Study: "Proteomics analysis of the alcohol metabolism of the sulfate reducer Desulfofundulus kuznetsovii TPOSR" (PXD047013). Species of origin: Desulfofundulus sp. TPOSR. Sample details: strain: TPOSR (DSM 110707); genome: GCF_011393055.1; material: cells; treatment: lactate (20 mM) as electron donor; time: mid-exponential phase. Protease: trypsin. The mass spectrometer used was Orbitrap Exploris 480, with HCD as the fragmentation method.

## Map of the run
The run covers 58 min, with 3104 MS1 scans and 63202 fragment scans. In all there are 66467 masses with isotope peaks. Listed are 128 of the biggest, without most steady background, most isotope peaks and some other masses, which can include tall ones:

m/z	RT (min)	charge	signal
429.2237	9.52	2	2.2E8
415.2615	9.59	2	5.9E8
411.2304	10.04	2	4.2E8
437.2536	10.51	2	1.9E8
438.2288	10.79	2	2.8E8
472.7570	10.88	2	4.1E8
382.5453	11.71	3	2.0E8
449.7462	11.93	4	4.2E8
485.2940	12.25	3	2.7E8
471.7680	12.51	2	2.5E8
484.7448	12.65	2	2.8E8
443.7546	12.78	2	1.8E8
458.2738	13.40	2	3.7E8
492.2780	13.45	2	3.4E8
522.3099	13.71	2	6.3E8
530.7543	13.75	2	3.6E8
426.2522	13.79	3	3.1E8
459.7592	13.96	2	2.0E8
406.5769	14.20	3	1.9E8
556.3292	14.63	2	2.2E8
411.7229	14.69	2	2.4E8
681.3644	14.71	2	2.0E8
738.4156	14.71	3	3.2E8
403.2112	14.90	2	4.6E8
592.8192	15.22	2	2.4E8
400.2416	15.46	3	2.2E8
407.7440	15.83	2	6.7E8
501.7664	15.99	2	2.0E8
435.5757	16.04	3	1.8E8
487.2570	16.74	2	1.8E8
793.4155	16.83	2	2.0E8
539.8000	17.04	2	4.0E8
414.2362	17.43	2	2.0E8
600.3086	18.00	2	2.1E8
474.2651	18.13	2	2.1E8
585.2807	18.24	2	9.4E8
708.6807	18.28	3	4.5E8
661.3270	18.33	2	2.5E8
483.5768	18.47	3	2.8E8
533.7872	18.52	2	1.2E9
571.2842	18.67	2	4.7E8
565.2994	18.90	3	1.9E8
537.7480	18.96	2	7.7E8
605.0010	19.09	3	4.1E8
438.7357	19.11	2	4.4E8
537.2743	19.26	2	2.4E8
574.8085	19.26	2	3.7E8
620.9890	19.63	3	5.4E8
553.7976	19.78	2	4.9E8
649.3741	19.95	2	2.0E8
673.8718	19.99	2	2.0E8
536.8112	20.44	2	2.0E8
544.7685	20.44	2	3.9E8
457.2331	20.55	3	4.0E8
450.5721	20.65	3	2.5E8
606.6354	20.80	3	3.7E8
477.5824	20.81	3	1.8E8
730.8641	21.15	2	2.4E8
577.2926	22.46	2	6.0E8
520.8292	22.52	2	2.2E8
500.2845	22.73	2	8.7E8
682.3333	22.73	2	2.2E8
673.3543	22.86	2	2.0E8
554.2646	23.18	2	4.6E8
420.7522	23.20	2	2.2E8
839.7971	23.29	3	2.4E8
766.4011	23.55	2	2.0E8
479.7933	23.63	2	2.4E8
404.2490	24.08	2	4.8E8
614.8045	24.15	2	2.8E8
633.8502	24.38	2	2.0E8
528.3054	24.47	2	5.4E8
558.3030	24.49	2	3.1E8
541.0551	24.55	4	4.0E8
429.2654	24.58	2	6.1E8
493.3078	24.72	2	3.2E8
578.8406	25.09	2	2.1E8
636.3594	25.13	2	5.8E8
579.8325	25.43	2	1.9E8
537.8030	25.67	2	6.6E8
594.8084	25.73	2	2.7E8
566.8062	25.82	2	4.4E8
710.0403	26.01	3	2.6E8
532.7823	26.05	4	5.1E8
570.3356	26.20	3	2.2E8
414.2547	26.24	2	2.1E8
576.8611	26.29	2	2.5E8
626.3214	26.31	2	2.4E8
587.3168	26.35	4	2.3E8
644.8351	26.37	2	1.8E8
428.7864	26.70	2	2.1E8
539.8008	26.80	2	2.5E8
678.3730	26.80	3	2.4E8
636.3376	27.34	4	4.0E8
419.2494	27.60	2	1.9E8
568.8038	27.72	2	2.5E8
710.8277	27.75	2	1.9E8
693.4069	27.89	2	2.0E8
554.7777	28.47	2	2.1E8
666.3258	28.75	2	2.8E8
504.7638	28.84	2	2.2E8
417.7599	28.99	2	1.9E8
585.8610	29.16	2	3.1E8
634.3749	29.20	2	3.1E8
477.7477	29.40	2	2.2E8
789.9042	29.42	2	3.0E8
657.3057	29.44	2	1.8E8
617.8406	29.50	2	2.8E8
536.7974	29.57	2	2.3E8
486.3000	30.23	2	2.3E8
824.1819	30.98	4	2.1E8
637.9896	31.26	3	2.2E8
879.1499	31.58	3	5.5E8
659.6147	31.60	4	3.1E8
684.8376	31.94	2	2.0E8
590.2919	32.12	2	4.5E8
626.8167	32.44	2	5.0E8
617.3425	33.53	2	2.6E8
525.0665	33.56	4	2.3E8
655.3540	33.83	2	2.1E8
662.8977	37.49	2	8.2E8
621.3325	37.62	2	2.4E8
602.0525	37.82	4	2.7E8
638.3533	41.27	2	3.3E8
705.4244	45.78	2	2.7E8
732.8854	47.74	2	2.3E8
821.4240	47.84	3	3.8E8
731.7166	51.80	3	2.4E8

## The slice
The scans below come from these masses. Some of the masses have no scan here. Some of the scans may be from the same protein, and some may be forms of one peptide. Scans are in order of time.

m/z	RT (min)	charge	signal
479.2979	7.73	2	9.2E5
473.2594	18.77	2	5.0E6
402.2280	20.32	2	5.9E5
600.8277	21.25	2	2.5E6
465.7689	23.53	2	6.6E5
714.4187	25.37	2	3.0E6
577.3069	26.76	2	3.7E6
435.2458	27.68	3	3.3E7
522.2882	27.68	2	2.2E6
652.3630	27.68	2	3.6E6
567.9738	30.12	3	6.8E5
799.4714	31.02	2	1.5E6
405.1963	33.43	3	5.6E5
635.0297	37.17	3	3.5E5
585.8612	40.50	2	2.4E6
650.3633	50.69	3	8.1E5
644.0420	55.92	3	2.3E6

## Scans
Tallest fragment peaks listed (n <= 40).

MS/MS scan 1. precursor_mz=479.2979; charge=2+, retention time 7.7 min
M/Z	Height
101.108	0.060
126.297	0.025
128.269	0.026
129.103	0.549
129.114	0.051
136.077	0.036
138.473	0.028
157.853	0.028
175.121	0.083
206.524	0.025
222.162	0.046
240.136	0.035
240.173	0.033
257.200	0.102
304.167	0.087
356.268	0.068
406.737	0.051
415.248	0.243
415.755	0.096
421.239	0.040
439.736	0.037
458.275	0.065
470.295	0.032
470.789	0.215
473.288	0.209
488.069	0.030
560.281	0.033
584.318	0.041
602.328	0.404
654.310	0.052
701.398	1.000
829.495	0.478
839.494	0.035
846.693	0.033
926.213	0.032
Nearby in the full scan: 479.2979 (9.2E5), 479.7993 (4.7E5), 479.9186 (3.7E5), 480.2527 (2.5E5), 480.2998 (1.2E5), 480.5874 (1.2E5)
Peptide candidates:
  KKVEGLQR: 0.99
Protein: Uncharacterized protein (SAMN02745219_02690, A0A1M6JSQ7, Desulfofundulus thermosubterraneus)
Fragment matches:
| m/z | ion |
|---|---|
| 175.121 | y1 |
| 473.288 | y4 |
| 602.328 | y5 |
| 701.398 | y6 |
| 829.495 | y7 |
| 415.248 | y7++ |
| 257.200 | b2 |
| 356.268 | b3 |
| 584.318 | y5-H2O |
| 406.737 | y7-NH3++ |
| 240.173 | b2-NH3 |
| 101.108 | a1 |
| 470.295 | parent-H2O++ |
| 470.789 | parent-NH3++ |
| 129.114 | immonium R |

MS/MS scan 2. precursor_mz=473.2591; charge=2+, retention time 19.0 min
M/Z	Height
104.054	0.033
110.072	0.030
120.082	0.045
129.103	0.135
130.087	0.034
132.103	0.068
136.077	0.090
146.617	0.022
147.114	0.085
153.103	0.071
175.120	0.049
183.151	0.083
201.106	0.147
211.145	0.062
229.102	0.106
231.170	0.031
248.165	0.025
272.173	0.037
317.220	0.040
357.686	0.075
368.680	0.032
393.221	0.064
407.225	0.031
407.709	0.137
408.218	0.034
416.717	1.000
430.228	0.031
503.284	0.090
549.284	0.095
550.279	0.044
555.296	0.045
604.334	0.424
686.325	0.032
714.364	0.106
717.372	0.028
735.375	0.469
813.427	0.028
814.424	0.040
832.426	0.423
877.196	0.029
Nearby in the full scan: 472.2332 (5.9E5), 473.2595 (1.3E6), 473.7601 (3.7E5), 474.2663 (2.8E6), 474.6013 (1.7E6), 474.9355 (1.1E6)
Peptide candidates:
  IPMTGEGLK: 0.99
Protein: Probable transaldolase (tal, A0A1M6KCQ2, Desulfofundulus thermosubterraneus)
Fragment matches:
| m/z | ion |
|---|---|
| 147.114 | y1 |
| 317.220 | y3 |
| 503.284 | y5 |
| 604.334 | y6 |
| 735.375 | y7 |
| 832.426 | y8 |
| 416.717 | y8++ |
| 211.145 | b2 |
| 686.325 | b7 |
| 129.103 | y1-H2O |
| 130.087 | y1-NH3 |
| 814.424 | y8-H2O |
| 407.709 | y8-H2O++ |
| 183.151 | a2 |
| 201.106 | int PM-CO |
| 229.102 | int PM |
| 104.054 | immonium M |

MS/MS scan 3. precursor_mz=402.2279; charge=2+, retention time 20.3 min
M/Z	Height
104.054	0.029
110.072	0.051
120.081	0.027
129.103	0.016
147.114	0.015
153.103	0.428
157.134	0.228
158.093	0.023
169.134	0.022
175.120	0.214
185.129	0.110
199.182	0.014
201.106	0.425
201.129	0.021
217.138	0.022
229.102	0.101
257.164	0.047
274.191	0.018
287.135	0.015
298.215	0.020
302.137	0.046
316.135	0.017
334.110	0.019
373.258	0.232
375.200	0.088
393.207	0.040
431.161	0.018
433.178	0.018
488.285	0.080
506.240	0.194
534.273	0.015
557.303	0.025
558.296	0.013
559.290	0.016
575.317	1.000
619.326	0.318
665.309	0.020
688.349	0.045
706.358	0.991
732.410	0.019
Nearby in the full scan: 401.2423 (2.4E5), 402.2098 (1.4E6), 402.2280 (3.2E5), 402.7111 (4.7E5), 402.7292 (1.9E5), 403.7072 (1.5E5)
Peptide candidates:
  ALLMAER: 0.98
Protein: tRNA A37 threonylcarbamoyladenosine dehydratase (SAMN02745219_02296, A0A1M6IE11, Desulfofundulus thermosubterraneus)
Fragment matches:
| m/z | ion |
|---|---|
| 175.120 | y1 |
| 375.200 | y3 |
| 506.240 | y4 |
| 619.326 | y5 |
| 732.410 | y6 |
| 185.129 | b2 |
| 298.215 | b3 |
| 158.093 | y1-NH3 |
| 287.135 | y2-NH3 |
| 157.134 | a2 |
| 104.054 | immonium M |

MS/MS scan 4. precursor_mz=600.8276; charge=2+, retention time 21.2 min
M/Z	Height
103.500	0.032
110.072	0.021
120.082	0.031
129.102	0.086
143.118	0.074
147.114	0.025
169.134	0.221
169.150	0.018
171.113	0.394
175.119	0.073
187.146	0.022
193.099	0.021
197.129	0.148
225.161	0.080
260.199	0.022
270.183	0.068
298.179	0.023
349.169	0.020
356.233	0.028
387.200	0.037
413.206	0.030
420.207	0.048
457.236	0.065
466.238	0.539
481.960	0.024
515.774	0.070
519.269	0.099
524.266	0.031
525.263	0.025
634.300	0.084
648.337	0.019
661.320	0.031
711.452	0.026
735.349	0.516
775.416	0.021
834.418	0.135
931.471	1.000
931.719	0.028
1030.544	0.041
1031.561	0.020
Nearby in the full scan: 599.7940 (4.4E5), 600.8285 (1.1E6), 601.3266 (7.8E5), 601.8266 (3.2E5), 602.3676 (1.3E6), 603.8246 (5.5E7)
Peptide candidates:
  GIVPVSAMGAGNK: 0.65
Fragment matches:
| m/z | ion |
|---|---|
| 147.114 | y1 |
| 735.349 | y8 |
| 834.418 | y9 |
| 931.471 | y10 |
| 466.238 | y10++ |
| 1030.544 | y11 |
| 515.774 | y11++ |
| 171.113 | b2 |
| 270.183 | b3 |
| 129.102 | y1-H2O |
| 457.236 | y10-H2O++ |
| 143.118 | a2 |
| 169.134 | int VP-CO |
| 197.129 | int VP |

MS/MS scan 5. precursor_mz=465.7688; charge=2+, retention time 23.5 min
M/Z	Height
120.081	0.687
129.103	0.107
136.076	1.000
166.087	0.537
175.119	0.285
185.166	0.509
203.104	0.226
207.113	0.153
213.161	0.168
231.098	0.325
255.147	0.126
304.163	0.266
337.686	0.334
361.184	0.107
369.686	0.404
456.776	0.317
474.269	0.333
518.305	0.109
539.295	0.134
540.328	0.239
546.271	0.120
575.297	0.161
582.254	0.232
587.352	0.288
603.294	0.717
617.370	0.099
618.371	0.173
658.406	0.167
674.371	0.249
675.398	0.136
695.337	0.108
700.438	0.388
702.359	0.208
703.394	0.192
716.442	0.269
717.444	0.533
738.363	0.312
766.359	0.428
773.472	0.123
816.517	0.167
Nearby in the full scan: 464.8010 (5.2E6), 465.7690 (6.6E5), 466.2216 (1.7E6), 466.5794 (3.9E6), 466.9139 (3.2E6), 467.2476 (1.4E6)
Peptide candidates:
  TELLIGER: 0.99
Protein: tRNA A37 threonylcarbamoyladenosine dehydratase (SAMN02745219_02296, A0A1M6IE11, Desulfofundulus thermosubterraneus)
Fragment matches:
| m/z | ion |
|---|---|
| 175.119 | y1 |
| 304.163 | y2 |
| 361.184 | y3 |
| 474.269 | y4 |
| 587.352 | y5 |
| 700.438 | y6 |
| 231.098 | b2 |
| 203.104 | a2 |
Apparently also in the isolation window: RQALAYIYDER, 3+, precursor 466.58. Ions: b5 540.328, y4 582.254, y5 695.337, b6 703.394

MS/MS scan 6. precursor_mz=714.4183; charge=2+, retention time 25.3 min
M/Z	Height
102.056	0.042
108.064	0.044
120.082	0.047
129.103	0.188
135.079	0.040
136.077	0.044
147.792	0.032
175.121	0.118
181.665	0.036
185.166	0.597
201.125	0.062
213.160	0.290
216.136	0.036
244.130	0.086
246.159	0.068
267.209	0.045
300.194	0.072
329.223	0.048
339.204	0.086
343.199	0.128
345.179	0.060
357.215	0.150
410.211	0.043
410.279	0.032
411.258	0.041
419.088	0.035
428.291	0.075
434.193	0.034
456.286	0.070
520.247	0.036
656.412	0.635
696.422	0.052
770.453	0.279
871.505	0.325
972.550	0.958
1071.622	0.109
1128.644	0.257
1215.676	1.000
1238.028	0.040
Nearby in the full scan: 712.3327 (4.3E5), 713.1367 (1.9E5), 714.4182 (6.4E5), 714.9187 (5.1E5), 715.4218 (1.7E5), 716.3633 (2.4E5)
Peptide candidates:
  VISGVTTNPSLIAR: 0.99
Protein: Probable transaldolase (tal, A0A1M6KCQ2, Desulfofundulus thermosubterraneus)
Fragment matches:
| m/z | ion |
|---|---|
| 175.121 | y1 |
| 246.159 | y2 |
| 656.412 | y6 |
| 770.453 | y7 |
| 871.505 | y8 |
| 972.550 | y9 |
| 1071.622 | y10 |
| 1128.644 | y11 |
| 1215.676 | y12 |
| 213.160 | b2 |
| 300.194 | b3 |
| 357.215 | b4 |
| 456.286 | b5 |
| 339.204 | b4-H2O |
| 185.166 | a2 |
| 428.291 | a5 |
| 201.125 | int IS |
| 244.130 | int SGV |
| 345.179 | int SGVT |

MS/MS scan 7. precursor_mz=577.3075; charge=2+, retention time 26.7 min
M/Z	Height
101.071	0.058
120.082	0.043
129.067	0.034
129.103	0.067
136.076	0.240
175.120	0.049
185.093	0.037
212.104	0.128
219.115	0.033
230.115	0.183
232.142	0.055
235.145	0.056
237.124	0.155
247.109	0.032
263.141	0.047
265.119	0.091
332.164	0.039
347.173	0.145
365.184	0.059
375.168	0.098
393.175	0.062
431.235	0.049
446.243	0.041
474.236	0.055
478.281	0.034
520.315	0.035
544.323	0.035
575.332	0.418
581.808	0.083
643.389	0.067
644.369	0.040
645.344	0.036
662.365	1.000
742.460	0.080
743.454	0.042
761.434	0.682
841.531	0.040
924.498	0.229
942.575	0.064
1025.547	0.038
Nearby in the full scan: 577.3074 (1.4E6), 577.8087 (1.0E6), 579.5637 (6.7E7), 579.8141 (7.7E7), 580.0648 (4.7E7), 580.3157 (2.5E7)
Peptide candidates:
  GATYVSPFVGR: 0.99
Protein: Probable transaldolase (tal, A0A1M6KCQ2, Desulfofundulus thermosubterraneus)
Fragment matches:
| m/z | ion |
|---|---|
| 175.120 | y1 |
| 232.142 | y2 |
| 478.281 | y4 |
| 575.332 | y5 |
| 662.365 | y6 |
| 761.434 | y7 |
| 924.498 | y8 |
| 1025.547 | y9 |
| 129.067 | b2 |
| 230.115 | b3 |
| 393.175 | b4 |
| 645.344 | y6-NH3 |
| 212.104 | b3-H2O |
| 375.168 | b4-H2O |
| 474.236 | b5-H2O |
| 101.071 | a2 |
| 365.184 | a4 |
| 185.093 | int SP |
| 235.145 | int YV-CO |
| 237.124 | int TY-CO |
| 247.109 | int TY-H2O |
| 263.141 | int YV |
| 265.119 | int TY |
| 332.164 | int SPF |
| 120.082 | immonium F |
| 136.076 | immonium Y |

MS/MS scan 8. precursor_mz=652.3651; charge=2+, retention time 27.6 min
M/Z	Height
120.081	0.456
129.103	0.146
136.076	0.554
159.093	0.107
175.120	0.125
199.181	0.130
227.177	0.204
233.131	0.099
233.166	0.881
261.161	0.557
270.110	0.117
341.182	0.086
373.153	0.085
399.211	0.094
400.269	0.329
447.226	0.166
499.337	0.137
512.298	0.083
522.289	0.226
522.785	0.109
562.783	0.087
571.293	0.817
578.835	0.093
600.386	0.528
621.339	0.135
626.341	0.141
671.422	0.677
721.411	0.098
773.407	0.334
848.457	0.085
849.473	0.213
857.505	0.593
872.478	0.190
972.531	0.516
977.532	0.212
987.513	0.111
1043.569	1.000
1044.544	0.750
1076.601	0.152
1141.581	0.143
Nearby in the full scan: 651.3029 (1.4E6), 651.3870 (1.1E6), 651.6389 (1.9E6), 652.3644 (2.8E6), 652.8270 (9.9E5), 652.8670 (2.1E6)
Peptide candidates:
  FLADWATVPRK: 0.99
Protein: Probable transaldolase (tal, A0A1M6KCQ2, Desulfofundulus thermosubterraneus)
Fragment matches:
| m/z | ion |
|---|---|
| 400.269 | y3 |
| 499.337 | y4 |
| 600.386 | y5 |
| 671.422 | y6 |
| 857.505 | y7 |
| 972.531 | y8 |
| 1043.569 | y9 |
| 522.289 | y9++ |
| 578.835 | y10++ |
| 261.161 | b2 |
| 447.226 | b4 |
| 129.103 | y1-H2O |
| 233.166 | a2 |
| 373.153 | int ADW |
| 120.081 | immonium F |
| 159.093 | immonium W |

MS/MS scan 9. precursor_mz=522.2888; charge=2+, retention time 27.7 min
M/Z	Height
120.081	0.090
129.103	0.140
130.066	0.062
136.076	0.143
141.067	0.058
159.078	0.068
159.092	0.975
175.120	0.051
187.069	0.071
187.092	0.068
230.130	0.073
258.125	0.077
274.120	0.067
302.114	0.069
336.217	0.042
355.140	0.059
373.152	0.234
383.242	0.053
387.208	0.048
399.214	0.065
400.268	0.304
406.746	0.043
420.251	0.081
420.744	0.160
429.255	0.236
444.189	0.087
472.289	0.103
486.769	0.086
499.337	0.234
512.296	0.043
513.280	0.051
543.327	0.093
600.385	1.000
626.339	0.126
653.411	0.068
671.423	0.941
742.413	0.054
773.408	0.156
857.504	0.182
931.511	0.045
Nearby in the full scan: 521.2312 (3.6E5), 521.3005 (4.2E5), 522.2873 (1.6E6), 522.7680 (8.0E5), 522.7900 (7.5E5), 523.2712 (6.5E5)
Against scan 8, the neutral mass is about 260.15 Da lighter. The two peak together, so the shorter may have broken off the longer in the ion source. The peaks in common include scan 8's y3, y4, y5, y6 and y7. Moved by the same mass: scan 8's b4 to 187.069 (b2 here).
Peptide candidates:
  ADWATVPRK: 0.99
Protein: Probable transaldolase (tal, A0A1M6KCQ2, Desulfofundulus thermosubterraneus)
Fragment matches:
| m/z | ion |
|---|---|
| 400.268 | y3 |
| 499.337 | y4 |
| 600.385 | y5 |
| 671.423 | y6 |
| 336.217 | y6++ |
| 857.504 | y7 |
| 429.255 | y7++ |
| 486.769 | y8++ |
| 187.069 | b2 |
| 373.152 | b3 |
| 444.189 | b4 |
| 129.103 | y1-H2O |
| 383.242 | y3-NH3 |
| 653.411 | y6-H2O |
| 420.251 | y7-H2O++ |
| 420.744 | y7-NH3++ |
| 355.140 | b3-H2O |
| 159.078 | a2 |
| 513.280 | parent-H2O++ |
| 230.130 | int WA-CO |
| 258.125 | int WA |
| 274.120 | int DW-CO |
| 302.114 | int DW |
| 159.092 | immonium W |

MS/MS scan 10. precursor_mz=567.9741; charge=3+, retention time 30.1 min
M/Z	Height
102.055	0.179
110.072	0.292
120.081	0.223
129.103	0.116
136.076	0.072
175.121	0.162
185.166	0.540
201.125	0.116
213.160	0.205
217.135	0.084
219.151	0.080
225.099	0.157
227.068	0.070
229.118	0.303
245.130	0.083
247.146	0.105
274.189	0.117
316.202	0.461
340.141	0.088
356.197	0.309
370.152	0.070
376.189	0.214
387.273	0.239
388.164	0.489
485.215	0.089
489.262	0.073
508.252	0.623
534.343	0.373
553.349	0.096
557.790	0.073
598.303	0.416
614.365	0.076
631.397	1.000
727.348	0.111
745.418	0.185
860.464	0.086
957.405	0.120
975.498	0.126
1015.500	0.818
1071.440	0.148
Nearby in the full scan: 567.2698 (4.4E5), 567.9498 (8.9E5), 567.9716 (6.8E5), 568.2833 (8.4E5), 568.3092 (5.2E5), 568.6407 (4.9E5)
Peptide candidates:
  LVEVFVPGEKDWQR: 0.90
Protein: Endonuclease, Uma2 family (Restriction endonuclease fold) (SAMN02745219_02779, A0A1M6K3C7, Desulfofundulus thermosubterraneus)
Fragment matches:
| m/z | ion |
|---|---|
| 175.121 | y1 |
| 489.262 | y3 |
| 245.130 | y3++ |
| 1015.500 | y8 |
| 508.252 | y8++ |
| 557.790 | y9++ |
| 213.160 | b2 |
| 185.166 | a2 |
| 376.189 | int EVF |
| 102.055 | immonium E |
| 120.081 | immonium F |

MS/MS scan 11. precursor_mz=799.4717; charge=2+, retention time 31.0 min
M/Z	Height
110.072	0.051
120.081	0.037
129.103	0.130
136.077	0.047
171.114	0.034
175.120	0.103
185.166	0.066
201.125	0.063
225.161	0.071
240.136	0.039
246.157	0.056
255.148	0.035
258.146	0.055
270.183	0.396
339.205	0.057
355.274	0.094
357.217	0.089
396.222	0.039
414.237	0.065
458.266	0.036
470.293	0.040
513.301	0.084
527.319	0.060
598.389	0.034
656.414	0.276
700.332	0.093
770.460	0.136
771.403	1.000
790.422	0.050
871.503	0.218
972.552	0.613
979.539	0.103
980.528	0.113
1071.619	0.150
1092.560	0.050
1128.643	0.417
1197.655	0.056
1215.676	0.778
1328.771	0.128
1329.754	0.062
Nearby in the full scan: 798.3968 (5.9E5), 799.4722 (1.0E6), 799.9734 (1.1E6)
Compared with scan 6, the neutral mass is about 170.11 Da heavier. Shared peaks include that scan's y2, y6, y7, y8, y9, y10, y11 and y12. Moved by the same mass: that scan's b4 to 527.319 (b6 here).
Peptide candidates:
  LGVISGVTTNPSLIAR: 0.99
Protein: Probable transaldolase (tal, A0A1M6KCQ2, Desulfofundulus thermosubterraneus)
Fragment matches:
| m/z | ion |
|---|---|
| 175.120 | y1 |
| 246.157 | y2 |
| 656.414 | y6 |
| 770.460 | y7 |
| 871.503 | y8 |
| 972.552 | y9 |
| 1071.619 | y10 |
| 1128.643 | y11 |
| 1215.676 | y12 |
| 1328.771 | y13 |
| 171.114 | b2 |
| 270.183 | b3 |
| 527.319 | b6 |
| 1197.655 | y12-H2O |
| 201.125 | int IS |
| 240.136 | int ISG-H2O |
| 258.146 | int ISG |
| 357.217 | int GVIS |

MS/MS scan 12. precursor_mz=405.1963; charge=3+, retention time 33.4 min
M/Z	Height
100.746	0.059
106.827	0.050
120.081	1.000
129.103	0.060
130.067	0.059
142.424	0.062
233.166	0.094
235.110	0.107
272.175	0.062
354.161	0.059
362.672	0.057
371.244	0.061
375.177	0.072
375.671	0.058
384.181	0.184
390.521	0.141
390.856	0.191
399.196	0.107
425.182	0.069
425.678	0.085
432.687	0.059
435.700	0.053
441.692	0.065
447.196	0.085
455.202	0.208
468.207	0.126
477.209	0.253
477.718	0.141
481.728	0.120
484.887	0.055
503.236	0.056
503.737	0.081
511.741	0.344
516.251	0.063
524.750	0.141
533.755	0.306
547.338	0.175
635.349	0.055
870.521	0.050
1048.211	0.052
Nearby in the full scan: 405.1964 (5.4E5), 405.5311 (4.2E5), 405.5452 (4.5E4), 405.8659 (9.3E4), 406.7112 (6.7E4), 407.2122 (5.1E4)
Peptide candidates:
  FLADWATVPR + a calcium ion in place of two protons (+37.947 Da) (site open): 0.90
Protein: Probable transaldolase (tal, A0A1M6KCQ2, Desulfofundulus thermosubterraneus)
Fragment matches:
| m/z | ion |
|---|---|
| 272.175 | y2 |
| 371.244 | y3 |
| 441.692 | y7++ |
| 477.209 | y8++ |
| 533.755 | y9++ |
| 432.687 | y7-H2O++ |
| 468.207 | y8-H2O++ |
| 524.750 | y9-H2O++ |
| 233.166 | a2 |
| 399.196 | parent-H2O+++ |
| 120.081 | immonium F |

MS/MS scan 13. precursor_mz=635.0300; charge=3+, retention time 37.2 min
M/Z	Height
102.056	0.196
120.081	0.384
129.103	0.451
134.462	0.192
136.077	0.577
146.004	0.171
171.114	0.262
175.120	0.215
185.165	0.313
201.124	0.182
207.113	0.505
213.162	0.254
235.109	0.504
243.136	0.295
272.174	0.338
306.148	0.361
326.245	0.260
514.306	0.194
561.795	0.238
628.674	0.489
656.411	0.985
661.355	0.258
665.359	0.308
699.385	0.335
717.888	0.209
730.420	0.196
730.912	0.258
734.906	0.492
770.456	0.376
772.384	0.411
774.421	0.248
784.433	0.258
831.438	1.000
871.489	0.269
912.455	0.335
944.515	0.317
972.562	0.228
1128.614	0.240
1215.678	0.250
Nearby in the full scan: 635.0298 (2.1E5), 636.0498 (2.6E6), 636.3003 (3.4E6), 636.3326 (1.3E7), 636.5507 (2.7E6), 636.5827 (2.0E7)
Compared with scan 11, the neutral mass is about 305.14 Da heavier. The peaks in common include scan 11's y1, y6, y7, y9 and y12.
Peptide candidates:
  AYALGVISGVTTNPSLIAR: 0.90
Protein: Probable transaldolase (tal, A0A1M6KCQ2, Desulfofundulus thermosubterraneus)
Fragment matches:
| m/z | ion |
|---|---|
| 175.120 | y1 |
| 656.411 | y6 |
| 770.456 | y7 |
| 972.562 | y9 |
| 1215.678 | y12 |
| 235.109 | b2 |
| 306.148 | b3 |
| 207.113 | a2 |
| 136.077 | immonium Y |

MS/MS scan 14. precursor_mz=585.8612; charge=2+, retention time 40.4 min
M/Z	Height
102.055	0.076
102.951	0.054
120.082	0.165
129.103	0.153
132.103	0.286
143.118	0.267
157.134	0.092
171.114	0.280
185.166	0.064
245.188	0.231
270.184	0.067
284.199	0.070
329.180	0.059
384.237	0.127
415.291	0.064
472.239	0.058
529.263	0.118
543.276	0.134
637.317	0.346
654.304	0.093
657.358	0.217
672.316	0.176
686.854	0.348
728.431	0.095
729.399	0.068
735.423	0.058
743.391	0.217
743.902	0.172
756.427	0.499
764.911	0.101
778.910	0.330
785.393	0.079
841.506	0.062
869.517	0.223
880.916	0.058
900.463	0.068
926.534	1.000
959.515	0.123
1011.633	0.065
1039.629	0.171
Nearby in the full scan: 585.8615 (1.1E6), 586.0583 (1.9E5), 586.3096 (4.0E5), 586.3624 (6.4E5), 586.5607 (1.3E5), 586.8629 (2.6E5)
Peptide candidates:
  KVTAEQVLGLL: 0.99
Protein: Nitrite/Sulfite reductase ferredoxin-like half domain-containing protein (SAMN02745219_00171, A0A1M6AK02, Desulfofundulus thermosubterraneus)
Fragment matches:
| m/z | ion |
|---|---|
| 132.103 | y1 |
| 245.188 | y2 |
| 415.291 | y4 |
| 657.358 | b6 |
| 329.180 | b6++ |
| 756.427 | b7 |
| 869.517 | b8 |
| 926.534 | b9 |
| 1039.629 | b10 |
| 284.199 | y3-H2O |
| 728.431 | a7 |
| 270.184 | int VLG |
| 102.055 | immonium E |

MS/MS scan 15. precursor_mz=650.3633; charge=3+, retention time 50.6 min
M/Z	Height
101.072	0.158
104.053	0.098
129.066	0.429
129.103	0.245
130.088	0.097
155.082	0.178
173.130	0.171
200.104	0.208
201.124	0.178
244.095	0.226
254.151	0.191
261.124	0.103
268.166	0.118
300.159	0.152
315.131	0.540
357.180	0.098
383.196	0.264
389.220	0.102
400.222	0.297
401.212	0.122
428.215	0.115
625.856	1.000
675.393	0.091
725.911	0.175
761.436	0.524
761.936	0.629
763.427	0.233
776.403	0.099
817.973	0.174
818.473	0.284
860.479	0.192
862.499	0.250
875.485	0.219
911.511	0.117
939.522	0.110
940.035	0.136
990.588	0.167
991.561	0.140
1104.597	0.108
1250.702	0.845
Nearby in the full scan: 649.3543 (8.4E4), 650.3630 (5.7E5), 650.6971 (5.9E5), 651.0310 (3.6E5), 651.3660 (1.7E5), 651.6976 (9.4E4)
Peptide candidates:
  AGADIATVPYKVLMQMLK: 0.99
Protein: Probable transaldolase (tal, A0A1M6KCQ2, Desulfofundulus thermosubterraneus)
Fragment matches:
| m/z | ion |
|---|---|
| 763.427 | y6 |
| 862.499 | y7 |
| 990.588 | y8 |
| 1250.702 | y10 |
| 625.856 | y10++ |
| 675.393 | y11++ |
| 725.911 | y12++ |
| 761.436 | y13++ |
| 817.973 | y14++ |
| 875.485 | y15++ |
| 939.522 | y17++ |
| 129.066 | b2 |
| 200.104 | b3 |
| 315.131 | b4 |
| 428.215 | b5 |
| 129.103 | y1-H2O |
| 130.088 | y1-NH3 |
| 101.072 | a2 |
| 400.222 | a5 |
| 173.130 | int TV-CO |
| 201.124 | int TV |
| 244.095 | int GAD |
| 261.124 | int PY |
| 300.159 | int ADI |
| 357.180 | int GADI |
| 389.220 | int PYK |
| 104.053 | immonium M |
| 761.936 | y13++ M+1 |
| 818.473 | y14++ M+1 |

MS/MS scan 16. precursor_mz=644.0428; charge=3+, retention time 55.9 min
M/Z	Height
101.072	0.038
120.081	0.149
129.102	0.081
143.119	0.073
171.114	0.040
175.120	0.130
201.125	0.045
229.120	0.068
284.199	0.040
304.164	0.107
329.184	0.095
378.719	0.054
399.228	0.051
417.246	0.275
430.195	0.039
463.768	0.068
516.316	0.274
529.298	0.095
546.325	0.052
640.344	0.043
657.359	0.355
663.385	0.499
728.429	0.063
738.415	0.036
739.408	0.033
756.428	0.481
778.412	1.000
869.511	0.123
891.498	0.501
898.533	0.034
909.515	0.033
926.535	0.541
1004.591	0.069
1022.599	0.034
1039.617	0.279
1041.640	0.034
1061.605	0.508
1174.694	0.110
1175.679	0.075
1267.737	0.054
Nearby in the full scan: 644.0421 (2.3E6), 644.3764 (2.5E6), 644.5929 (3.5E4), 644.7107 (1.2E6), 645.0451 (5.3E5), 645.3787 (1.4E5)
Against scan 14, the neutral mass is about 759.40 Da heavier. Shared peaks include scan 14's b6, b6++, b7, b8, b9 and b10. Shifted by that mass: scan 14's y1 to 891.498 (y7 here), y2 to 1004.591 (y8 here), y4 to 1174.694 (y10 here).
Peptide candidates:
  KVTAEQVLGLLDFVLER: 0.99
Protein: Nitrite/Sulfite reductase ferredoxin-like half domain-containing protein (SAMN02745219_00171, A0A1M6AK02, Desulfofundulus thermosubterraneus)
Fragment matches:
| m/z | ion |
|---|---|
| 175.120 | y1 |
| 304.164 | y2 |
| 417.246 | y3 |
| 516.316 | y4 |
| 663.385 | y5 |
| 778.412 | y6 |
| 891.498 | y7 |
| 1004.591 | y8 |
| 1061.605 | y9 |
| 1174.694 | y10 |
| 529.298 | b5 |
| 657.359 | b6 |
| 329.184 | b6++ |
| 756.428 | b7 |
| 378.719 | b7++ |
| 869.511 | b8 |
| 926.535 | b9 |
| 463.768 | b9++ |
| 1039.617 | b10 |
| 1267.737 | b12 |
| 738.415 | b7-H2O |
| 739.408 | b7-NH3 |
| 909.515 | b9-NH3 |
| 1022.599 | b10-NH3 |
| 728.429 | a7 |
| 898.533 | a9 |
| 143.119 | int LG-CO |
| 171.114 | int LG |
| 201.125 | int VT |
| 229.120 | int LD |
| 284.199 | int LGL |
| 399.228 | int GLLD |
| 430.195 | int TAEQ |
| 101.072 | immonium Q |
| 120.081 | immonium F |

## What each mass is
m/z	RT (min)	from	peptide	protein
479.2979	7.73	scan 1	KKVEGLQR	Uncharacterized protein (A0A1M6JSQ7)
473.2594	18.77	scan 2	IPMTGEGLK	tal
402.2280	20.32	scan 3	ALLMAER	tRNA A37 threonylcarbamoyladenosine dehydratase (A0A1M6IE11)
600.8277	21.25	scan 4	GIVPVSAMGAGNK (uncertain)	-
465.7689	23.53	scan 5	TELLIGER	tRNA A37 threonylcarbamoyladenosine dehydratase (A0A1M6IE11)
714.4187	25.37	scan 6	VISGVTTNPSLIAR	tal
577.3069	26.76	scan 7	GATYVSPFVGR	tal
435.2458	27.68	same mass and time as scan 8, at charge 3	FLADWATVPRK	tal
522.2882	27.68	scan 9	ADWATVPRK	tal
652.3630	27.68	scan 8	FLADWATVPRK	tal
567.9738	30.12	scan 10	LVEVFVPGEKDWQR	Endonuclease, Uma2 family (Restriction endonuclease fold) (A0A1M6K3C7)
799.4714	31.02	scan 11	LGVISGVTTNPSLIAR	tal
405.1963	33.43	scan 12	FLADWATVPR and a calcium ion in place of two protons (+37.947 Da), position not fixed by the fragments	tal
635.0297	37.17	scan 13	AYALGVISGVTTNPSLIAR	tal
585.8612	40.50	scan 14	KVTAEQVLGLL	Nitrite/Sulfite reductase ferredoxin-like half domain-containing protein (A0A1M6AK02)
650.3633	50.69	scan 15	AGADIATVPYKVLMQMLK	tal
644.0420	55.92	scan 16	KVTAEQVLGLLDFVLER	Nitrite/Sulfite reductase ferredoxin-like half domain-containing protein (A0A1M6AK02)

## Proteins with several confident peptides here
- Scans 2, 6, 7, 8, 9, 11, 12, 13 and 15: 9 peptides of Probable transaldolase (tal, A0A1M6KCQ2, Desulfofundulus thermosubterraneus). These scans cover residues 16-34, 84-92, 122-132, 177-194 and 205-215 of its 215 residues.
- Scans 3 and 5: 2 peptides of tRNA A37 threonylcarbamoyladenosine dehydratase (SAMN02745219_02296, A0A1M6IE11, Desulfofundulus thermosubterraneus). These scans cover residues 8-15 and 78-84 of its 238 residues.
- Scans 14 and 16: 2 peptides of Nitrite/Sulfite reductase ferredoxin-like half domain-containing protein (SAMN02745219_00171, A0A1M6AK02, Desulfofundulus thermosubterraneus). These scans cover residues 175-191 of its 237 residues.